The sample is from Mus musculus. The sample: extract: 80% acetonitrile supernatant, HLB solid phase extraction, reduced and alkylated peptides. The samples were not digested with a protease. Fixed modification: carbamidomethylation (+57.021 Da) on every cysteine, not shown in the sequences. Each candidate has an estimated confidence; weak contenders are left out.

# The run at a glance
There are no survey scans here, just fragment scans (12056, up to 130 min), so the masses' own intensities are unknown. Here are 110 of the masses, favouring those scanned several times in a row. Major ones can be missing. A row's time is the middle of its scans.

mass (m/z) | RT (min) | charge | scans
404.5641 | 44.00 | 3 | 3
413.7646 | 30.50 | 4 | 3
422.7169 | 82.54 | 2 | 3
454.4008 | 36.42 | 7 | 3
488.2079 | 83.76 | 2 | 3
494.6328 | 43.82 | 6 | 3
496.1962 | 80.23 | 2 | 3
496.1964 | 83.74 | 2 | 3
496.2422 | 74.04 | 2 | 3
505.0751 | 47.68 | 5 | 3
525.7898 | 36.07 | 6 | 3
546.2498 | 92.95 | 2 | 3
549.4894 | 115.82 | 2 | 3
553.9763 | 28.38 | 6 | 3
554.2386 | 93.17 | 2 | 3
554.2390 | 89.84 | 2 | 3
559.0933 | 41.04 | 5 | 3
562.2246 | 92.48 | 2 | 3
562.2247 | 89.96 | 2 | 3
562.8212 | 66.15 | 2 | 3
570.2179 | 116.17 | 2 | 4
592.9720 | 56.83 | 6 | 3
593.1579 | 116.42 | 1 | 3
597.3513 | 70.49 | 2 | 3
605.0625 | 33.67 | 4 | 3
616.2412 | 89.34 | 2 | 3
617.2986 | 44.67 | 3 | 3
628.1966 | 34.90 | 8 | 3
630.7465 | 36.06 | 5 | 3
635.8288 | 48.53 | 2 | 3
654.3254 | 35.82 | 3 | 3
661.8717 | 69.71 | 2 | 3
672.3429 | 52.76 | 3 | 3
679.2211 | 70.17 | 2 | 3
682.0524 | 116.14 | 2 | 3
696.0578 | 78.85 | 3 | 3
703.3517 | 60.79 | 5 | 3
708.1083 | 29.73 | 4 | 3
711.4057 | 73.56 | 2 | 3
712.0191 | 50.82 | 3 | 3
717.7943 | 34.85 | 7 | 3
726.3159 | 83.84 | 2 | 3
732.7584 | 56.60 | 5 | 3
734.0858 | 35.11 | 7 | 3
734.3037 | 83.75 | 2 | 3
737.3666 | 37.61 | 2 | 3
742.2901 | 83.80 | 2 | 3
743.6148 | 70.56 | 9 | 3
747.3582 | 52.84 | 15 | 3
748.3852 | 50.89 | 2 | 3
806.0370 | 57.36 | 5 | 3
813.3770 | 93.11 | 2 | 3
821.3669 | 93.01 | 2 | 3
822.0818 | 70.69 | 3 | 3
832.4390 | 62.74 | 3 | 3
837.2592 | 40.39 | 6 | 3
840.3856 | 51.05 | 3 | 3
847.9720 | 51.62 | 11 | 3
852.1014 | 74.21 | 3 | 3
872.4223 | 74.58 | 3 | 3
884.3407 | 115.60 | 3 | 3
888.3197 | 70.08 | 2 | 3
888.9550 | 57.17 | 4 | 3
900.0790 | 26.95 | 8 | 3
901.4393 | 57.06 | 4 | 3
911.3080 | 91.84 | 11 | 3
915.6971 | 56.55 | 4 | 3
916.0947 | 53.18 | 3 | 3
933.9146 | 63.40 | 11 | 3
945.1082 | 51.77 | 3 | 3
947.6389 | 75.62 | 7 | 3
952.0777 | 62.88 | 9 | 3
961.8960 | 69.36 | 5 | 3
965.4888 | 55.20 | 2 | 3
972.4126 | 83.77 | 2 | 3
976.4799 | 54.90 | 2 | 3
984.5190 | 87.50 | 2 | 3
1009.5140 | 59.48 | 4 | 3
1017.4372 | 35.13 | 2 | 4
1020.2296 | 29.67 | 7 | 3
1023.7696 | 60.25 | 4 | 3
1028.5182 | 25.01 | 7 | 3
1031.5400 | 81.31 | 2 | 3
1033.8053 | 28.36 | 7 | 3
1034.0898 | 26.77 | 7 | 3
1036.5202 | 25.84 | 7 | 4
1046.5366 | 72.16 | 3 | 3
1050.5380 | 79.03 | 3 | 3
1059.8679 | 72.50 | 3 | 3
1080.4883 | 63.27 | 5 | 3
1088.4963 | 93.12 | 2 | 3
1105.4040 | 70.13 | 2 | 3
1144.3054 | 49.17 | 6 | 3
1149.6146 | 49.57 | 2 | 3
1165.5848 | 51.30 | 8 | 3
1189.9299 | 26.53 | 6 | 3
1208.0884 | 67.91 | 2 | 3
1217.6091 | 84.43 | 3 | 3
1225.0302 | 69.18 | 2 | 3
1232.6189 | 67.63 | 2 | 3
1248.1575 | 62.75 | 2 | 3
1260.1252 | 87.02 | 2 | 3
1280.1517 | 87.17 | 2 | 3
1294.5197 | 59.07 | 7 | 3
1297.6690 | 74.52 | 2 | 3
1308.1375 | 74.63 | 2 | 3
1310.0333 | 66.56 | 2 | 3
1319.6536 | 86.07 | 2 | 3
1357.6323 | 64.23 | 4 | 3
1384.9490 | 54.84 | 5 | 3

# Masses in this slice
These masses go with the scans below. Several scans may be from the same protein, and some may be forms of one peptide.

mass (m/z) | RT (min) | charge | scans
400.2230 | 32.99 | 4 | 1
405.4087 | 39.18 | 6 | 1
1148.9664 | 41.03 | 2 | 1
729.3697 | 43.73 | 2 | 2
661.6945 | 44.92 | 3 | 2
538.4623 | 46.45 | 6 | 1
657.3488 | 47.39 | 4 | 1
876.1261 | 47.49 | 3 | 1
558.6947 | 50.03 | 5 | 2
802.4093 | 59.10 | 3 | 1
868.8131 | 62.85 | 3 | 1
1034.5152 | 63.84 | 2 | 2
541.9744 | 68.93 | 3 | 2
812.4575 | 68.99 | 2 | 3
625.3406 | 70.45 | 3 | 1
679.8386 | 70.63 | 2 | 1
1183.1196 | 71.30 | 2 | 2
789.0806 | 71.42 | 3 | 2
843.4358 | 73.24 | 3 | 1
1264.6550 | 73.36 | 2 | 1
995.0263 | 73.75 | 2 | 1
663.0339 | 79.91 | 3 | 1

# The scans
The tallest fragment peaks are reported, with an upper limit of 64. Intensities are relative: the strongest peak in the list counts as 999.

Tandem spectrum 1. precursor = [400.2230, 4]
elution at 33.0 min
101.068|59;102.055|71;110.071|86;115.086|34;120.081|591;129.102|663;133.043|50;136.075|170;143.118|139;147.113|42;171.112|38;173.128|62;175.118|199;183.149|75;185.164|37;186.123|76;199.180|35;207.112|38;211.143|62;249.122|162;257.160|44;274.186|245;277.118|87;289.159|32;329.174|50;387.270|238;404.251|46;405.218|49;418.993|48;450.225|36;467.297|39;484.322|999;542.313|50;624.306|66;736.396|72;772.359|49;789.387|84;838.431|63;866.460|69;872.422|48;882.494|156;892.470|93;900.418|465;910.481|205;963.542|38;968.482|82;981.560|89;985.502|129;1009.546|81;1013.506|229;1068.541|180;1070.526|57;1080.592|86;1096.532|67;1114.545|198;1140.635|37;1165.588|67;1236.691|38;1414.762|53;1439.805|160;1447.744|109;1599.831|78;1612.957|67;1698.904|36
Interpreted peaks:
y1 +R: 175.118
y2 +V: 274.186
y3 +L: 387.270
y4 +P: 484.322
b2 +FE: 277.118
b6: 772.359
b7 +Q: 900.418
b8 +L: 1013.506
b9 +T: 1114.545
y2-NH3: 257.160
y4-NH3: 467.297
b9-H2O: 1096.532
a2: 249.122
a7: 872.422
a8: 985.502
int(PL-CO): 183.149
int(PL): 211.143
imm E: 102.055
imm H: 110.071
imm F: 120.081
Best match: FEKTHEQLTPLVR 0.99

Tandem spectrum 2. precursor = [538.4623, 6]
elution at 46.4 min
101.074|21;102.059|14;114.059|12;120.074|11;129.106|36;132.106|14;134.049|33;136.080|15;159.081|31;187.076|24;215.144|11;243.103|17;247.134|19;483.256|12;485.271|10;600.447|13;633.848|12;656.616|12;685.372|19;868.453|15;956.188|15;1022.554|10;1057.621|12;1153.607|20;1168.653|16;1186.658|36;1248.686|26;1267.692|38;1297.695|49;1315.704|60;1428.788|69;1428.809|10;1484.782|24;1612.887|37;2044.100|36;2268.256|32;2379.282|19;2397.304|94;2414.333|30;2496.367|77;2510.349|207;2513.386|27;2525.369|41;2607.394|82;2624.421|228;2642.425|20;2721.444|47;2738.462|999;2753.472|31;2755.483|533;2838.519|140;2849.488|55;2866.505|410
Interpreted peaks: -
Best match: unidentified

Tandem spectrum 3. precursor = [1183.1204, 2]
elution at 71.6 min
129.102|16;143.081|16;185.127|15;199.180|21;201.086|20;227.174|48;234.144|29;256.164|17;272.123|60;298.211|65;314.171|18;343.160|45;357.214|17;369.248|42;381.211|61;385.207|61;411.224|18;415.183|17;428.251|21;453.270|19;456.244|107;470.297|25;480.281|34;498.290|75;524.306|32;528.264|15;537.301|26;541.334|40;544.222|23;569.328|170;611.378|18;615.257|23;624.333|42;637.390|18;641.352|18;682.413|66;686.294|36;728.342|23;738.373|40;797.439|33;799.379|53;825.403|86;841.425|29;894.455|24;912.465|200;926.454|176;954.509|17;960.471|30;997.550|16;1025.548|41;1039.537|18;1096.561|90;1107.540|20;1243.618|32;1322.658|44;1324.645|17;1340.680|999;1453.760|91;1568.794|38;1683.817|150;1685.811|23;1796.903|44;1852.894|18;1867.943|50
Interpreted peaks:
y2 +SK: 234.144
y3 +F: 381.211
y4 +V: 480.281
y5 +G: 537.301
y6 +S: 624.333
y7 +N: 738.373
y8 +S: 825.403
y9 +T: 926.454
y10 +I: 1039.537
y11 +G: 1096.561
y12 +F: 1243.618
y13 +P: 1340.680
y14 +I: 1453.760
y15 +D: 1568.794
y16 +D: 1683.817
y17 +I: 1796.903
y18 +A: 1867.943
b2 +LL: 227.174
b3 +A: 298.211
b4 +A: 369.248
b5 +E: 498.290
b6 +A: 569.328
b7 +I: 682.413
b8 +D: 797.439
b9 +D: 912.465
b10 +I: 1025.548
y1-H2O: 129.102
y13-H2O: 1322.658
b9-H2O: 894.455
a2: 199.180
a5: 470.297
a6: 541.334
a10: 997.550
int(AA): 143.081
int(LA): 185.127
int(AE): 201.086
int(LAA): 256.164
int(AAE): 272.123
int(EAI): 314.171
int(AAEA): 343.160
int(LAAE): 385.207
int(AIDD): 415.183
Best match: LLAAEAIDDIPFGITSNSGVFSK 0.99

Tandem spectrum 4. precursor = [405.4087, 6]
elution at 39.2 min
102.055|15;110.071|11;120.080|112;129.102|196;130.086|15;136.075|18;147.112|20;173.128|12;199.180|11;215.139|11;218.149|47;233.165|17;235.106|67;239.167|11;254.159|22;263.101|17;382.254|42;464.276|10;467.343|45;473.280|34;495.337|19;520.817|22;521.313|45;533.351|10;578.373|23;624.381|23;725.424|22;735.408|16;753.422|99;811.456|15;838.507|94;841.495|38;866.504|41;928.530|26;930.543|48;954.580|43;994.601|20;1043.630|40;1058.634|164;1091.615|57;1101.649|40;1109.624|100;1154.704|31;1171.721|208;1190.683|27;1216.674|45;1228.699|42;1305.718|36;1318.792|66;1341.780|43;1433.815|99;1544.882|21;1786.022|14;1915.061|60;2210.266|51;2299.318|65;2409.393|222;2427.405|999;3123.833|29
Interpreted peaks:
y1 +K: 147.112
y2 +A: 218.149
y8(2+): 473.280
y9 +L: 1058.634
y10 +L: 1171.721
y11 +F: 1318.792
y12 +D: 1433.815
y13(3+) +K: 521.313
y18(3+): 725.424
b2 +PR: 254.159
b3 +K: 382.254
b4 +I: 495.337
b5 +E: 624.381
b6 +E: 753.422
b7 +I: 866.504
b8 +K: 994.601
b9 +D: 1109.624
b18: 2210.266
y1-H2O: 129.102
y1-NH3: 130.086
y8-NH3: 928.530
y8-H2O(2+): 464.276
y9-H2O(2+): 520.817
y10-NH3: 1154.704
y13-NH3: 1544.882
y15-H2O: 1786.022
y16-H2O: 1915.061
b4-H2O(2+): 239.167
b6-H2O: 735.408
b9-H2O: 1091.615
a4: 467.343
a7: 838.507
precursor: 2427.405
imm E: 102.055
imm F: 120.080
Best match: PRKIEEIKDFLLTARRKDAK 0.99

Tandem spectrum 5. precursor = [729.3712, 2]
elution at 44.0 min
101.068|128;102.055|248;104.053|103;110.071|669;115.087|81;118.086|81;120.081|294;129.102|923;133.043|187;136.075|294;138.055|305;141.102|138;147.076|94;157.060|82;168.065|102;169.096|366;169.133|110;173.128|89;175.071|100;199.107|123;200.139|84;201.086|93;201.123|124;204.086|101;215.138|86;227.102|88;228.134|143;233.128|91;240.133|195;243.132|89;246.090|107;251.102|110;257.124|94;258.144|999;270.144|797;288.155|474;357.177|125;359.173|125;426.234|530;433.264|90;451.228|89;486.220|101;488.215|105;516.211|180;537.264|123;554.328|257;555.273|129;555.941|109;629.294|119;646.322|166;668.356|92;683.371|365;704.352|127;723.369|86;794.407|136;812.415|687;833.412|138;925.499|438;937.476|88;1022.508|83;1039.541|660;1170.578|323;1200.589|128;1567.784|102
Interpreted peaks:
y3 +PAA: 258.144
y5 +PA: 426.234
y6 +K: 554.328
y7 +E: 683.371
y8 +E: 812.415
y9 +L: 925.499
y10 +N: 1039.541
y11 +M: 1170.578
b2 +SS: 175.071
b3 +L: 288.155
b6 +MNL: 646.322
b11: 1200.589
y3-H2O: 240.133
y8-H2O: 794.407
y10-NH3: 1022.508
b2-H2O: 157.060
b3-H2O: 270.144
b5-NH3: 516.211
b6-NH3: 629.294
a2: 147.076
int(PA-CO): 141.102
int(PA): 169.096
int(SL-CO): 173.128
int(NL-CO): 200.139
int(SL): 201.123
int(LE-CO): 215.138
int(NL): 228.134
int(LE): 243.132
int(MN): 246.090
int(NLE): 357.177
int(LMN): 359.173
int(NLEE): 486.220
int(MNLE): 488.215
imm E: 102.055
imm M: 104.053
Best match: SSLMNLEEKPAPAA 0.99

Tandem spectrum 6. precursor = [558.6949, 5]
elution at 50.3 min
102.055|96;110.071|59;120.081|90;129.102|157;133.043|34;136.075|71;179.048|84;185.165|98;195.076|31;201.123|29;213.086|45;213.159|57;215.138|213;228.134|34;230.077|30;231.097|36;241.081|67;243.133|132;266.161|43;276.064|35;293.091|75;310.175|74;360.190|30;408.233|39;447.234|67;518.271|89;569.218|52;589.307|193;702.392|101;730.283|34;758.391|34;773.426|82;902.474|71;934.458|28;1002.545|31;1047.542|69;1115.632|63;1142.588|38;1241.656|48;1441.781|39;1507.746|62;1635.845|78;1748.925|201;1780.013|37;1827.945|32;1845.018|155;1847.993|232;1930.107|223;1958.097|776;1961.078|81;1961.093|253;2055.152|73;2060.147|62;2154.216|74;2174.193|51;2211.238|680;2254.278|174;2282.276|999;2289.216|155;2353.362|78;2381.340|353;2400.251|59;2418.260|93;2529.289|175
Interpreted peaks:
y2 +KY: 310.175
y3 +H: 447.234
y4 +A: 518.271
y5 +A: 589.307
y6 +L: 702.392
y7 +A: 773.426
y8 +E: 902.474
y13: 1507.746
y14 +K: 1635.845
y15 +L: 1748.925
y16 +V: 1847.993
y17 +L: 1961.093
y18 +V: 2060.147
y19 +N: 2174.193
y20 +D: 2289.216
y21 +E: 2418.260
b2 +LE: 243.133
b6: 730.283
y21-H2O: 2400.251
y22-H2O: 2529.289
a2: 215.138
int(AAHK): 408.233
imm E: 102.055
imm H: 110.071
imm F: 120.081
imm Y: 136.075
Best match: LEEEDNVLVLKKSNFEEALAAHKY 0.99

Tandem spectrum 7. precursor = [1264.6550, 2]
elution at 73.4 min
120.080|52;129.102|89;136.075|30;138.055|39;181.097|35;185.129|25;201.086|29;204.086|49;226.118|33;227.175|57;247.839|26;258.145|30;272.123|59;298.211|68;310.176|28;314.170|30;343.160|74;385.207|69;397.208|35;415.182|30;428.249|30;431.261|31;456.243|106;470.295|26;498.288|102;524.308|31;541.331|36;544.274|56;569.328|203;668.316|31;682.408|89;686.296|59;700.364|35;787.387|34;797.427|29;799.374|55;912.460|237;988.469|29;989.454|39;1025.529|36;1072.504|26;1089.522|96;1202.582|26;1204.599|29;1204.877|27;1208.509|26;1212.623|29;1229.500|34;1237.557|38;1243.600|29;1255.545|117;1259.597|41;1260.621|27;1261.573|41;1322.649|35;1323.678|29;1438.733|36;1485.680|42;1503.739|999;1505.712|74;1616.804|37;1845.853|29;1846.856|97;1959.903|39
Compared with scan 3, the neutral mass is about 163.07 Da heavier. Recurring here: that scan's b2, b3, b5, b6, b7, b8, b9 and b10. Moved by the same mass: that scan's y2 to 397.208 (y3 here), y3 to 544.274 (y4 here), y5 to 700.364 (y6 here), y6 to 787.387 (y7 here), y8 to 988.469 (y9 here).
Interpreted peaks:
y2 +KY: 310.176
y3 +S: 397.208
y4 +F: 544.274
y6 +GV: 700.364
y7 +S: 787.387
y9 +SN: 988.469
y10 +T: 1089.522
y11 +I: 1202.582
y14 +PFG: 1503.739
y15 +I: 1616.804
y17 +DD: 1846.856
b2 +LL: 227.175
b3 +A: 298.211
b5 +AE: 498.288
b6 +A: 569.328
b7 +I: 682.408
b8 +D: 797.427
b9 +D: 912.460
b10 +I: 1025.529
y10-NH3: 1072.504
a5: 470.295
a6: 541.331
int(LA): 185.129
int(AE): 201.086
int(AAE): 272.123
int(EAI): 314.170
int(AAEA): 343.160
int(LAAE): 385.207
int(AIDD): 415.182
imm F: 120.080
imm Y: 136.075
Best match: LLAAEAIDDIPFGITSNSGVFSKY 0.99

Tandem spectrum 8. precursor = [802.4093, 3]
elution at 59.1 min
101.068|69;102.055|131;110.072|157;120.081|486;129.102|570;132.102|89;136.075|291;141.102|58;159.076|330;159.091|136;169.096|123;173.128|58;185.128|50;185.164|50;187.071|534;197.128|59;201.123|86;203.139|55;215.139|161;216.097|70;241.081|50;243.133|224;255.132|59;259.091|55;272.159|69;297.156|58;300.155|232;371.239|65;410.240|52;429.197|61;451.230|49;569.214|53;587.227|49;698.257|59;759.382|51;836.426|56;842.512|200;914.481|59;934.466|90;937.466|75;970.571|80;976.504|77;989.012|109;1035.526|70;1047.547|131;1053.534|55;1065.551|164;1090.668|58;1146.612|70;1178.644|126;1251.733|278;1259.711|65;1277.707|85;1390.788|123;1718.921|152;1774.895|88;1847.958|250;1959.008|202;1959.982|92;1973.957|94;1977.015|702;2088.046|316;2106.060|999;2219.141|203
Interpreted peaks:
y1 +L: 132.102
y2 +A: 203.139
y8: 937.466
y9 +K: 1065.551
y10 +L: 1178.644
y11 +V: 1277.707
y12 +L: 1390.788
y15 +DNV: 1718.921
y16 +E: 1847.958
y17 +E: 1977.015
y17(2+): 989.012
y18 +E: 2106.060
y18(2+): 1053.534
y19 +L: 2219.141
b2 +DA: 187.071
b3 +L: 300.155
b4 +E: 429.197
y2-H2O: 185.128
y9-H2O: 1047.547
y17-H2O: 1959.008
y17-NH3: 1959.982
y18-H2O: 2088.046
a2: 159.076
a3: 272.159
int(LE-CO): 215.139
int(EE-H2O): 241.081
int(LE): 243.133
int(EE): 259.091
imm E: 102.055
imm F: 120.081
Best match: DALEEEDNVLVLKKSNFEEAL 0.99

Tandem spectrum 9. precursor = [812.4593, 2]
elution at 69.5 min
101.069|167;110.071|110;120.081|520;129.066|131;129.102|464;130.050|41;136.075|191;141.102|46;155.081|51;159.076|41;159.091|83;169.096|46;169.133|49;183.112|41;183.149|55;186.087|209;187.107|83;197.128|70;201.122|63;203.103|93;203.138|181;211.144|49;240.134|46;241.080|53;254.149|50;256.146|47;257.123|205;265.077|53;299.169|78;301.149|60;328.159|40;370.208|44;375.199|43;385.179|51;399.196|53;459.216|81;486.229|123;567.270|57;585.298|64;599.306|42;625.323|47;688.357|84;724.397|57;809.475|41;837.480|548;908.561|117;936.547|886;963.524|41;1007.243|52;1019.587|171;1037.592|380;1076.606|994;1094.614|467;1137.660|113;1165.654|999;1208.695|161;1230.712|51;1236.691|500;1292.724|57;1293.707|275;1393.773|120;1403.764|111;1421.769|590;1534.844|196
Interpreted peaks:
y2 +IA: 203.138
y8: 688.357
b1 +[+42.0106]-S: 130.050
b5: 625.323
b6 +V: 724.397
b7 +L: 837.480
b8 +V: 936.547
b9 +T: 1037.592
b10 +G: 1094.614
b11 +A: 1165.654
b12 +A: 1236.691
b13 +G: 1293.707
b14 +Q: 1421.769
b15 +I: 1534.844
y4-H2O: 370.208
y12-H2O: 1137.660
b2-H2O: 241.080
b9-H2O: 1019.587
b10-H2O: 1076.606
b14-H2O: 1403.764
a12: 1208.695
a14: 1393.773
int(GA): 129.066
int(TG): 159.076
int(VT-H2O): 183.112
int(PI-CO): 183.149
int(GQ): 186.087
int(VT): 201.122
int(PI): 211.144
int(AGQ): 257.123
int(GQI): 299.169
int(TGAA): 301.149
int(AAGQ): 328.159
imm Q: 101.069
Best match: [+42.0106]-SEPIRVLVTGAAGQIA 0.99

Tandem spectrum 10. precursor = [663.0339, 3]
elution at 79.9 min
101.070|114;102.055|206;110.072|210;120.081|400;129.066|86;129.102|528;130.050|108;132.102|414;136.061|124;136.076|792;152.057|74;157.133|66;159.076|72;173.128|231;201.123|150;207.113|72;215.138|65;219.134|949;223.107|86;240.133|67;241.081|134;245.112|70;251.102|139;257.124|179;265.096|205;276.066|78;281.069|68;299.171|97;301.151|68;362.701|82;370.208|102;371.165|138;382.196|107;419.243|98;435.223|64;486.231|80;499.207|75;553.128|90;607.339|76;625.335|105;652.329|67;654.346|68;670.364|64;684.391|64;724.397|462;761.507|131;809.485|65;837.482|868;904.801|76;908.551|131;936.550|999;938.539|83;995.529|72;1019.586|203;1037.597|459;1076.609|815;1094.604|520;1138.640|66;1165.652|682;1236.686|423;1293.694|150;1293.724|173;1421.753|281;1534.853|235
Against scan 9, this peptide measures about 363.18 Da heavier. Recurring here: scan 9's b8, b9, b10, b11, b12, b13, b14 and b15.
Interpreted peaks:
y1 +L: 132.102
y2 +S: 219.134
y3 +Y: 382.196
b1 +[+42.0106]-S: 130.050
b5: 625.335
b6 +V: 724.397
b6(2+): 362.701
b7 +L: 837.482
b7(2+): 419.243
b8 +V: 936.550
b9 +T: 1037.597
b10 +G: 1094.604
b11 +A: 1165.652
b12 +A: 1236.686
b13 +G: 1293.724
b14 +Q: 1421.753
b15 +I: 1534.853
y2-H2O: 201.123
y4-H2O: 435.223
b2-H2O: 241.081
b9-H2O: 1019.586
b10-H2O: 1076.609
a1: 102.055
a7: 809.485
a8: 908.551
int(GA): 129.066
int(TG): 159.076
int(YS-CO): 223.107
int(YS): 251.102
int(AGQ): 257.124
int(GQI): 299.171
int(TGAA): 301.151
int(AGQI): 370.208
imm Q: 101.070
imm Y: 136.076
Best match: [+42.0106]-SEPIRVLVTGAAGQIAYSL 0.99

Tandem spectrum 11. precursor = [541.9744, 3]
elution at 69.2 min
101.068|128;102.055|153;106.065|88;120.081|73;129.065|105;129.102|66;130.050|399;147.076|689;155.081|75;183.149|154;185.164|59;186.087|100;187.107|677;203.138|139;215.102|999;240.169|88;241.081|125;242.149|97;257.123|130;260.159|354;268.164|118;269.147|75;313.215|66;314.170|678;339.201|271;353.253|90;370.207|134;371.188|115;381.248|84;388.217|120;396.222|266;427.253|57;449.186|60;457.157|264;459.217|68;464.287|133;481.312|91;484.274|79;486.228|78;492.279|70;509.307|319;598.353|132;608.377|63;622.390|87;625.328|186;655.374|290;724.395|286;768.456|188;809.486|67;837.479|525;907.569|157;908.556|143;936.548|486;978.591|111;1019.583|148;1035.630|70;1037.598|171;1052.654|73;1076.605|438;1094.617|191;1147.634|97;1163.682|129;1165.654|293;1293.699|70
Same neutral mass as scan 9, in a different charge state and at about the same time. Recurring here: scan 9's b6, b7, b8, b9, b10, b11, b13 and y2.
Interpreted peaks:
y2 +IA: 203.138
y4 +GQ: 388.217
b1 +[+42.0106]-S: 130.050
b5: 625.328
b6 +V: 724.395
b7 +L: 837.479
b8 +V: 936.548
b9 +T: 1037.598
b10 +G: 1094.617
b11 +A: 1165.654
b13 +AG: 1293.699
y3-NH3: 314.170
y4-H2O: 370.207
y4-NH3: 371.188
b2-H2O: 241.081
b9-H2O: 1019.583
b10-H2O: 1076.605
b11-H2O: 1147.634
a1: 102.055
a7: 809.486
a8: 908.556
int(AGQ): 257.123
Best match: [+42.0106]-SEPIRVLVTGAAGQIA 0.99

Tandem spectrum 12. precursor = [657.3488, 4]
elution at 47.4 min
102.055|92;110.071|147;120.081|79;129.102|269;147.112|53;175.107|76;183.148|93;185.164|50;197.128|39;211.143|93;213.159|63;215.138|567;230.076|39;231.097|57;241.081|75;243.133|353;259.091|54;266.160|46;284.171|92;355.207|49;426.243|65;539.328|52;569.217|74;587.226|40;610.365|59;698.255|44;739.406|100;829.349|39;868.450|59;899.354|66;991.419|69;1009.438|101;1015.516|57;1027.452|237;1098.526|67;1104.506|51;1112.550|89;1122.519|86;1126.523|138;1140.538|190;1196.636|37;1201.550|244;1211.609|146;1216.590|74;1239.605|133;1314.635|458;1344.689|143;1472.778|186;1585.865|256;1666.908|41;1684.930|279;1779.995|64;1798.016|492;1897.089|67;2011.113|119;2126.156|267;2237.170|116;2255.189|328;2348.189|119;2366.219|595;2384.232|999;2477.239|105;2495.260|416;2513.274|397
Compared with scan 6, this peptide measures about 163.07 Da lighter. The peaks in common include scan 6's b2. Shifted by that mass: scan 6's y4 to 355.207 (y3 here), y5 to 426.243 (y4 here), y6 to 539.328 (y5 here), y7 to 610.365 (y6 here), y8 to 739.406 (y7 here).
Interpreted peaks:
y1 +K: 147.112
y2 +H: 284.171
y3 +A: 355.207
y4 +A: 426.243
y5 +L: 539.328
y6 +A: 610.365
y7 +E: 739.406
y8 +E: 868.450
y9 +F: 1015.516
y11 +SN: 1216.590
y12 +K: 1344.689
y13 +K: 1472.778
y14 +L: 1585.865
y15 +V: 1684.930
y16 +L: 1798.016
y17 +V: 1897.089
y18 +N: 2011.113
y19 +D: 2126.156
y20 +E: 2255.189
y21 +E: 2384.232
y22 +E: 2513.274
b2 +LE: 243.133
b7: 829.349
y1-H2O: 129.102
y2-H2O: 266.160
y15-H2O: 1666.908
y16-H2O: 1779.995
y20-H2O: 2237.170
y21-H2O: 2366.219
y22-H2O: 2495.260
a2: 215.138
int(VL-CO): 185.164
int(VL): 213.159
int(DN): 230.076
int(EE-CO): 231.097
int(EE-H2O): 241.081
int(EE): 259.091
imm E: 102.055
imm H: 110.071
imm F: 120.081
Best match: LEEEDNVLVLKKSNFEEALAAHK 0.99

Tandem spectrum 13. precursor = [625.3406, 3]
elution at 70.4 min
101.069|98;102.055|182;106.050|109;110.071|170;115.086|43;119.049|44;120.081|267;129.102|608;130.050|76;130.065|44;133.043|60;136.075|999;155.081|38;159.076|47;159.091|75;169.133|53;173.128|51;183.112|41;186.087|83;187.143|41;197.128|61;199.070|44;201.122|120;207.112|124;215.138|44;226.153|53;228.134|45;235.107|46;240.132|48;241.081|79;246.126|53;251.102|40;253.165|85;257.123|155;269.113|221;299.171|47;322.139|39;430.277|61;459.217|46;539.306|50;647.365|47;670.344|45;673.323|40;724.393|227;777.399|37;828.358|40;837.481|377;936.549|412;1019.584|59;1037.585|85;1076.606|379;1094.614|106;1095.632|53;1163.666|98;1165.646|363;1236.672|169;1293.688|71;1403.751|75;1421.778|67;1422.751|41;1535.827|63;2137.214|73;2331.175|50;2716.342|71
Relative to scan 10, the neutral mass is about 113.08 Da lighter. Shared peaks include that scan's b6, b7, b8, b9, b10, b11, b12 and b14. Shifted by that mass: scan 10's y2 to 106.050 (y1 here), y3 to 269.113 (y2 here).
Interpreted peaks:
y1 +S: 106.050
y2 +Y: 269.113
b1 +[+42.0106]-S: 130.050
b6: 724.393
b7 +L: 837.481
b8 +V: 936.549
b9 +T: 1037.585
b10 +G: 1094.614
b11 +A: 1165.646
b12 +A: 1236.672
b13(2+) +G: 647.365
b14 +Q: 1421.778
y2-H2O: 251.102
y3-H2O: 322.139
b2-H2O: 241.081
b9-H2O: 1019.584
b10-H2O: 1076.606
b10-NH3(2+): 539.306
b14-H2O: 1403.751
a1: 102.055
int(TG): 159.076
int(VT-CO): 173.128
int(VT-H2O): 183.112
int(GQ): 186.087
int(VT): 201.122
int(AY-CO): 207.112
int(AY): 235.107
int(AGQ): 257.123
int(GQI): 299.171
imm Y: 136.075
Best match: [+42.0106]-SEPIRVLVTGAAGQIAYS 0.99

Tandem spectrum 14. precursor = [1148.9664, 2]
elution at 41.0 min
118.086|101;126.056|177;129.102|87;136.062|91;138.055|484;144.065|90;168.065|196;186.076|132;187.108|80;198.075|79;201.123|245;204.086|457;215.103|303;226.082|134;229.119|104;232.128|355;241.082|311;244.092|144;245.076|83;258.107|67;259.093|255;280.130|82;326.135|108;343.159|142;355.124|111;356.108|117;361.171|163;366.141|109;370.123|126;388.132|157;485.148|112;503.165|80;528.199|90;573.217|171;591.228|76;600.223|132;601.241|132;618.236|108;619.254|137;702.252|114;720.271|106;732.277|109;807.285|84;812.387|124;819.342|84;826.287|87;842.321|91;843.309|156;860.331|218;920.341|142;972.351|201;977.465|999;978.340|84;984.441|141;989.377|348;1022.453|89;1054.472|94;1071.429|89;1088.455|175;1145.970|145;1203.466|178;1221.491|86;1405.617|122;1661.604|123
Interpreted peaks:
y1 +V: 118.086
y2 +N: 232.128
y3 +E: 361.171
y5 +EE: 619.254
b6: 618.236
b7 +N: 732.277
b8 +Q: 860.331
b9 +E: 989.377
b10 +V: 1088.455
b11 +D: 1203.466
y2-NH3: 215.103
y3-H2O: 343.159
y5-H2O: 601.241
b6-H2O: 600.223
b8-H2O: 842.321
b8-NH3: 843.309
b9-NH3: 972.351
int(EEE-H2O): 370.123
int(EEE): 388.132
Best match: ADSTDQNQEVDSSDSVEEENV 0.99

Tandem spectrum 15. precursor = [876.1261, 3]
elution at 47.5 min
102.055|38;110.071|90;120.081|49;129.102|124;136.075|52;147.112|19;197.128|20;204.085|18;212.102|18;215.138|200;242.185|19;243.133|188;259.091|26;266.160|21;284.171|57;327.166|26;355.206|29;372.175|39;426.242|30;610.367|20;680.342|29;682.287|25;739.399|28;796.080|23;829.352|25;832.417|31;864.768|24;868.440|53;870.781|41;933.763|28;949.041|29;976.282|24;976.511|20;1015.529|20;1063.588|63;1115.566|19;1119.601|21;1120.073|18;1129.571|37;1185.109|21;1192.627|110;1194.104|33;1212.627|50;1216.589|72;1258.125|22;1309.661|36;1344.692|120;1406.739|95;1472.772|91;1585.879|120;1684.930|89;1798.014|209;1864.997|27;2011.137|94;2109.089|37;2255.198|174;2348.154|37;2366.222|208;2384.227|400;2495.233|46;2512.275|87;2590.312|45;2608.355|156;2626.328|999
Same neutral mass as scan 12, at another charge and at about the same time. The peaks in common include that scan's y12, y13, y14, y15, y16, y18, y20 and y21.
Interpreted peaks:
y1 +K: 147.112
y2 +H: 284.171
y3 +A: 355.206
y4 +A: 426.242
y6 +AL: 610.367
y7 +E: 739.399
y8 +E: 868.440
y9 +F: 1015.529
y10 +N: 1129.571
y11 +S: 1216.589
y12 +K: 1344.692
y13 +K: 1472.772
y14 +L: 1585.879
y15 +V: 1684.930
y16 +L: 1798.014
y17(2+) +V: 949.041
y18 +N: 2011.137
y19(2+) +D: 1063.588
y20 +E: 2255.198
y21 +E: 2384.227
y21(2+): 1192.627
b2 +LE: 243.133
b3 +E: 372.175
b7: 829.352
y1-H2O: 129.102
y2-H2O: 266.160
y20-NH3(2+): 1119.601
y21-H2O: 2366.222
y22-H2O: 2495.233
a2: 215.138
int(LK): 242.185
int(EE): 259.091
imm E: 102.055
imm H: 110.071
imm F: 120.081
Best match: LEEEDNVLVLKKSNFEEALAAHK 0.99

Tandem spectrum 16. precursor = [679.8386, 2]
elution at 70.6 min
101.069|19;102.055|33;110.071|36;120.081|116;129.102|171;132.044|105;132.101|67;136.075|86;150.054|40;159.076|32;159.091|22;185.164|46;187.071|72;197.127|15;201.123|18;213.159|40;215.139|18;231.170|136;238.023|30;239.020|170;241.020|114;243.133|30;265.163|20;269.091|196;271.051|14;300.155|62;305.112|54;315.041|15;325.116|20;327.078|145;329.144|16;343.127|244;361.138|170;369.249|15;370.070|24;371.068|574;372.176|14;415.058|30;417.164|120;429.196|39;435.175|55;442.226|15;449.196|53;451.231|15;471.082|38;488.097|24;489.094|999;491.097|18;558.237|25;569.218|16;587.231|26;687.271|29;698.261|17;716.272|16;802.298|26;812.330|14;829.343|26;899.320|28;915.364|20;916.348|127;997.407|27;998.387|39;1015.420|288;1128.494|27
Relative to scan 8, the neutral mass is about 1046.54 Da lighter. The peaks in common include scan 8's b2, b3, b4 and y1. Shifted by that mass: that scan's y11 to 231.170 (y2 here).
Interpreted peaks:
y1 +L: 132.101
y2 +V: 231.170
b2 +DA: 187.071
b3 +L: 300.155
b4 +E: 429.196
b5 +E: 558.237
b7 +ED: 802.298
b8 +N: 916.348
b9 +V: 1015.420
b10 +L: 1128.494
y2-H2O: 213.159
b8-NH3: 899.320
b9-H2O: 997.407
b9-NH3: 998.387
a2: 159.076
imm E: 102.055
Best match: DALEEEDNVLVL 0.99

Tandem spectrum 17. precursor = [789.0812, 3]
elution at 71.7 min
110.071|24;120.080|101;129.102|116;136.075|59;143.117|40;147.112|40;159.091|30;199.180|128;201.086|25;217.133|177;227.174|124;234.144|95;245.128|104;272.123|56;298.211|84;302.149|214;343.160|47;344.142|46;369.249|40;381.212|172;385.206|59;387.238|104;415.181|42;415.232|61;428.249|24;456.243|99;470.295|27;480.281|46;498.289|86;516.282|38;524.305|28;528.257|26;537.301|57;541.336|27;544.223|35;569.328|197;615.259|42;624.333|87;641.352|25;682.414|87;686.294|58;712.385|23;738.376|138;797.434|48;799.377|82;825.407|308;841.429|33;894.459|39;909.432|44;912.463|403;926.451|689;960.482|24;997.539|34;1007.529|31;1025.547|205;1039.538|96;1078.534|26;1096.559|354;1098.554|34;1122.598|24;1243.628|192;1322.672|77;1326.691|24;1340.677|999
Same neutral mass as scan 3, in a different charge state and at about the same time. The peaks in common include scan 3's y6, y7, y8, y9, y10, y11, y12 and y13.
Interpreted peaks:
y1 +K: 147.112
y2 +S: 234.144
y3 +F: 381.212
y4 +V: 480.281
y5 +G: 537.301
y6 +S: 624.333
y7 +N: 738.376
y8 +S: 825.407
y9 +T: 926.451
y10 +I: 1039.538
y11 +G: 1096.559
y12 +F: 1243.628
y13 +P: 1340.677
b2 +LL: 227.174
b3 +A: 298.211
b4 +A: 369.249
b5 +E: 498.289
b6 +A: 569.328
b7 +I: 682.414
b8 +D: 797.434
b9 +D: 912.463
b10 +I: 1025.547
b11 +P: 1122.598
b13 +FG: 1326.691
y1-H2O: 129.102
y9-NH3: 909.432
y13-H2O: 1322.672
b9-H2O: 894.459
b10-H2O: 1007.529
a2: 199.180
a5: 470.295
a6: 541.336
int(AE): 201.086
int(PF-CO): 217.133
int(PF): 245.128
int(AAE): 272.123
int(PFG): 302.149
int(AAEA): 343.160
int(IDD): 344.142
int(LAAE): 385.206
int(AIDD): 415.181
int(IPFG): 415.232
int(PFGIT): 516.282
imm F: 120.080
Best match: LLAAEAIDDIPFGITSNSGVFSK 0.99

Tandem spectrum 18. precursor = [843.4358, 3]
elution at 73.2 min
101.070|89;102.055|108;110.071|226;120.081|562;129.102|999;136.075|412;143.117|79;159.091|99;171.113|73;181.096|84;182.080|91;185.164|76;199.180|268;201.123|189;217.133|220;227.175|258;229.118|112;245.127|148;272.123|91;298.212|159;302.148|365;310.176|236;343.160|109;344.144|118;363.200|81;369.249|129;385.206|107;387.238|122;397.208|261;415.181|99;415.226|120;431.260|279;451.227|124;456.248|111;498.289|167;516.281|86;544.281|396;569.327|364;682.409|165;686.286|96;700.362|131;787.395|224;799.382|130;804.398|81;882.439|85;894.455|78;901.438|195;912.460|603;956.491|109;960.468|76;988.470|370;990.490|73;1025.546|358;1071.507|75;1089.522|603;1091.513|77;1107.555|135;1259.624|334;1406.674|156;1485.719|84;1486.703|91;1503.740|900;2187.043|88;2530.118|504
The same neutral mass as scan 7, at another charge and at about the same time. Shared peaks include that scan's y2, y3, y4, y6, y7, y9, y10 and y14.
Interpreted peaks:
y1 +Y: 182.080
y2 +K: 310.176
y3 +S: 397.208
y4 +F: 544.281
y6 +GV: 700.362
y7 +S: 787.395
y8 +N: 901.438
y8(2+): 451.227
y9 +S: 988.470
y10 +T: 1089.522
y12 +GI: 1259.624
y13 +F: 1406.674
y14 +P: 1503.740
b2 +LL: 227.175
b3 +A: 298.212
b4 +A: 369.249
b5 +E: 498.289
b6 +A: 569.327
b7 +I: 682.409
b9 +DD: 912.460
b10 +I: 1025.546
y10-H2O: 1071.507
y14-H2O: 1485.719
y14-NH3: 1486.703
b9-H2O: 894.455
a2: 199.180
int(GI-CO): 143.117
int(GI): 171.113
int(ID-CO): 201.123
int(PF-CO): 217.133
int(ID): 229.118
int(PF): 245.127
int(AAE): 272.123
int(PFG): 302.148
int(AAEA): 343.160
int(IDD): 344.144
int(FSK): 363.200
int(LAAE): 385.206
int(AIDD): 415.181
int(PFGIT): 516.281
imm E: 102.055
imm F: 120.081
imm Y: 136.075
Best match: LLAAEAIDDIPFGITSNSGVFSKY 0.99

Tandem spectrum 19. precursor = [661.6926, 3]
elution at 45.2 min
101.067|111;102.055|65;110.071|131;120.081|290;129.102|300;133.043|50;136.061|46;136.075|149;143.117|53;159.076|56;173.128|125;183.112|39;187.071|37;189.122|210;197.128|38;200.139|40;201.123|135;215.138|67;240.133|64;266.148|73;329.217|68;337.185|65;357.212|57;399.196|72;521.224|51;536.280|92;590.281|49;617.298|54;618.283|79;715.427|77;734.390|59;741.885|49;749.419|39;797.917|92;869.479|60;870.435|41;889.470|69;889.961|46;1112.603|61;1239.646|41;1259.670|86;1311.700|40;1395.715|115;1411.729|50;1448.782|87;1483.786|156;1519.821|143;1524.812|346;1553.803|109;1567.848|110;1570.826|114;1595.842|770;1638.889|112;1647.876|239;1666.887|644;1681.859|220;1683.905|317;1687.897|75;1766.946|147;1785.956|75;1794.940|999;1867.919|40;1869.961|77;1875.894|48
Interpreted peaks:
y2 +VA: 189.122
y19: 1869.961
b2 +IS: 201.123
b4 +GV: 357.212
b9: 869.479
b11 +KD: 1112.603
b12 +F: 1259.670
b15 +PPA: 1524.812
b16 +A: 1595.842
b17 +A: 1666.887
b18 +Q: 1794.940
b2-H2O: 183.112
b3-H2O: 240.133
b18-NH3(2+): 889.470
a2: 173.128
a4: 329.217
a16: 1567.848
a17: 1638.889
a18: 1766.946
int(PPA): 266.148
int(PPAA): 337.185
int(PPAAAQ): 536.280
imm F: 120.081
Best match: ISGVIARGDKDFPPAAAQVA 0.99

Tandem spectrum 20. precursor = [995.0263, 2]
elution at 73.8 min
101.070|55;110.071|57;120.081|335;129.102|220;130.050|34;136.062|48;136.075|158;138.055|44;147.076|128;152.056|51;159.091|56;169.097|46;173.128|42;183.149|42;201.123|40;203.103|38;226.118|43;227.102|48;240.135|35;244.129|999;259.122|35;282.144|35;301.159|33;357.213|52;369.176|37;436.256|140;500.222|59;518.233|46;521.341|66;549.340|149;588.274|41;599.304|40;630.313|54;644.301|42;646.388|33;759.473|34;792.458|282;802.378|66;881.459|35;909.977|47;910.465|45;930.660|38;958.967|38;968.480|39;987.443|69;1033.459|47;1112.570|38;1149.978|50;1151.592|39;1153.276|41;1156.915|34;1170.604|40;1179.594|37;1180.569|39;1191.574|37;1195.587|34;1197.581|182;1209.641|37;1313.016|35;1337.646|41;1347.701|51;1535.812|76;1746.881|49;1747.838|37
Interpreted peaks:
y1 +Q: 147.076
y2 +P: 244.129
y3 +I: 357.213
y7: 792.458
b6: 644.301
b8 +GT: 802.378
b10 +GQ: 987.443
b12 +PL: 1197.581
y1-NH3: 130.050
y2-H2O: 226.118
y2-NH3: 227.102
b12-NH3: 1180.569
int(QPLP): 436.256
int(PPLQI): 549.340
int(PFGTGQ): 588.274
int(PLPPLQ): 646.388
imm Q: 101.070
imm F: 120.081
Best match: GNLDPFGTGQPLPPLQIPQ 0.90

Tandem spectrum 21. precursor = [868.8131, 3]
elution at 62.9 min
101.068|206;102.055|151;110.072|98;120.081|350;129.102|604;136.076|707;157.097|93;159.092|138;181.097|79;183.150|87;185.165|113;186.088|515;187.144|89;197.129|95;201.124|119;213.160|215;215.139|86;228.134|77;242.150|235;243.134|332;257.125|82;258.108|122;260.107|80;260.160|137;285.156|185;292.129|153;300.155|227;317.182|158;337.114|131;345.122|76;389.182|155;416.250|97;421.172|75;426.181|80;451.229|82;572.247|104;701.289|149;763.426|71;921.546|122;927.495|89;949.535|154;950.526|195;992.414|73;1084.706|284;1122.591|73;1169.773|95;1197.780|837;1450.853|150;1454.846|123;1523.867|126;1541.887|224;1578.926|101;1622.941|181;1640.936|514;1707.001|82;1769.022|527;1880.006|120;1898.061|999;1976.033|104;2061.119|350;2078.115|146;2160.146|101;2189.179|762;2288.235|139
Interpreted peaks:
y2 +QL: 260.160
y3 +G: 317.182
y4 +V: 416.250
b2 +VL: 213.160
b10: 1197.780
b12 +PC: 1454.846
b13 +S: 1541.887
b14 +V: 1640.936
b15 +Q: 1769.022
b16 +E: 1898.061
b16(2+): 949.535
b17 +Y: 2061.119
b18 +Q: 2189.179
b19 +V: 2288.235
y2-H2O: 242.150
y2-NH3: 243.134
y3-NH3: 300.155
b13-H2O: 1523.867
b14-H2O: 1622.941
a2: 185.165
a10: 1169.773
int(VG-CO): 129.102
int(VG): 157.097
int(GQ): 186.088
int(VQ): 228.134
int(QE): 258.108
int(QVG): 285.156
int(YQ): 292.129
int(PCS): 345.122
int(QEY): 421.172
int(PCSVQ): 572.247
int(PCSVQE): 701.289
imm E: 102.055
imm F: 120.081
imm Y: 136.076
Best match: VLIKEFRVVLPCSVQEYQVGQL 0.99

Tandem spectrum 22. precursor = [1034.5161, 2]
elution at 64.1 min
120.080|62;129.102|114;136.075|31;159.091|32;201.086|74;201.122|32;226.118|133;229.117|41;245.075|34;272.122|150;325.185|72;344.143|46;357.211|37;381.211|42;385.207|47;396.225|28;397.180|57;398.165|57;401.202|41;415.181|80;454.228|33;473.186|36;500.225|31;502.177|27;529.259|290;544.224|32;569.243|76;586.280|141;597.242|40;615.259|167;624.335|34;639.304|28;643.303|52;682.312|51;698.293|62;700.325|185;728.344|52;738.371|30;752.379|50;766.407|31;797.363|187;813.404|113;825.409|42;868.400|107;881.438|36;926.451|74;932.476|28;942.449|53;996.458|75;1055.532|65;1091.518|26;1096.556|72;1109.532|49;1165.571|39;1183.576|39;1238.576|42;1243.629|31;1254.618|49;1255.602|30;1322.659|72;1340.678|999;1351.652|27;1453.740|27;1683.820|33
Against scan 17, the neutral mass is about 297.20 Da lighter. Recurring here: that scan's y3, y6, y7, y9, y11 and y13. Shifted by that mass: scan 17's b5 to 201.086 (b2 here), b6 to 272.122 (b3 here), b7 to 385.207 (b4 here), b8 to 500.225 (b5 here), b9 to 615.259 (b6 here).
Interpreted peaks:
y3 +FSK: 381.211
y6 +SGV: 624.335
y7 +N: 738.371
y9 +TS: 926.451
y11 +GI: 1096.556
y13 +PF: 1340.678
y14 +I: 1453.740
y16 +DD: 1683.820
b2 +AE: 201.086
b3 +A: 272.122
b4 +I: 385.207
b5 +D: 500.225
b6 +D: 615.259
b7 +I: 728.344
b8 +P: 825.409
b12: 1243.629
y1-H2O: 129.102
y13-H2O: 1322.659
b6-H2O: 597.242
a4: 357.211
int(ID-CO): 201.122
int(ID): 229.117
int(IDD): 344.143
int(AIDD): 415.181
imm F: 120.080
Best match: AEAIDDIPFGITSNSGVFSK 0.99

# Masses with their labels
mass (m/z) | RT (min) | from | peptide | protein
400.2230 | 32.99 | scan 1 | FEKTHEQLTPLVR | Apoa2
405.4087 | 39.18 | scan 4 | PRKIEEIKDFLLTARRKDAK | Rpl38
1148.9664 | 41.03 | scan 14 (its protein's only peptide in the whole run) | ADSTDQNQEVDSSDSVEEENV | Mucl2 (rests on one peptide)
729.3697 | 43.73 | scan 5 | SSLMNLEEKPAPAA | Apoa2
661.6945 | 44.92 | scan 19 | ISGVIARGDKDFPPAAAQVA | Dap
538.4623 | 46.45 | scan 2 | not assigned | -
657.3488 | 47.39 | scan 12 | LEEEDNVLVLKKSNFEEALAAHK | P4hb
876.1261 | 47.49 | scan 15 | LEEEDNVLVLKKSNFEEALAAHK | P4hb
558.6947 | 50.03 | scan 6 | LEEEDNVLVLKKSNFEEALAAHKY | P4hb
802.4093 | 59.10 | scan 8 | DALEEEDNVLVLKKSNFEEAL | P4hb
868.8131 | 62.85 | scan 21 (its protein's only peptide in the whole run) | VLIKEFRVVLPCSVQEYQVGQL | Pitpnb (rests on one peptide)
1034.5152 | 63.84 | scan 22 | AEAIDDIPFGITSNSGVFSK | P4hb
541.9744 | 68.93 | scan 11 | [+42.0106]-SEPIRVLVTGAAGQIA | Mdh1
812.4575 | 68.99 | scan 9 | [+42.0106]-SEPIRVLVTGAAGQIA | Mdh1
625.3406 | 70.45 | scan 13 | [+42.0106]-SEPIRVLVTGAAGQIAYS | Mdh1
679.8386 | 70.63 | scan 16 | DALEEEDNVLVL | P4hb
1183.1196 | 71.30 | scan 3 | LLAAEAIDDIPFGITSNSGVFSK | P4hb
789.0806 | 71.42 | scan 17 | LLAAEAIDDIPFGITSNSGVFSK | P4hb
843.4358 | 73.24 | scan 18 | LLAAEAIDDIPFGITSNSGVFSKY | P4hb
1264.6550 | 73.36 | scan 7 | LLAAEAIDDIPFGITSNSGVFSKY | P4hb
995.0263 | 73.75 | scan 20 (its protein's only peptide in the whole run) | GNLDPFGTGQPLPPLQIPQ | Sec31a (rests on one peptide)
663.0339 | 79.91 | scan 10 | [+42.0106]-SEPIRVLVTGAAGQIAYSL | Mdh1

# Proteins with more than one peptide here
- Scans 1 and 5: 2 peptides of Apolipoprotein A-II (Apoa2, P09813). These scans cover residues 65-77 and 88-101 of its 102 residues.
- Scans 3, 6, 7, 8, 12, 15, 16, 17, 18 and 22: 7 peptides of Protein disulfide-isomerase (P4hb, P09103). These scans cover residues 20-45 and 175-198 of its 509 residues.
- Scans 9, 10, 11 and 13: 3 peptides of Malate dehydrogenase, cytoplasmic (Mdh1, P14152). These scans cover residues 2-20 of its 334 residues.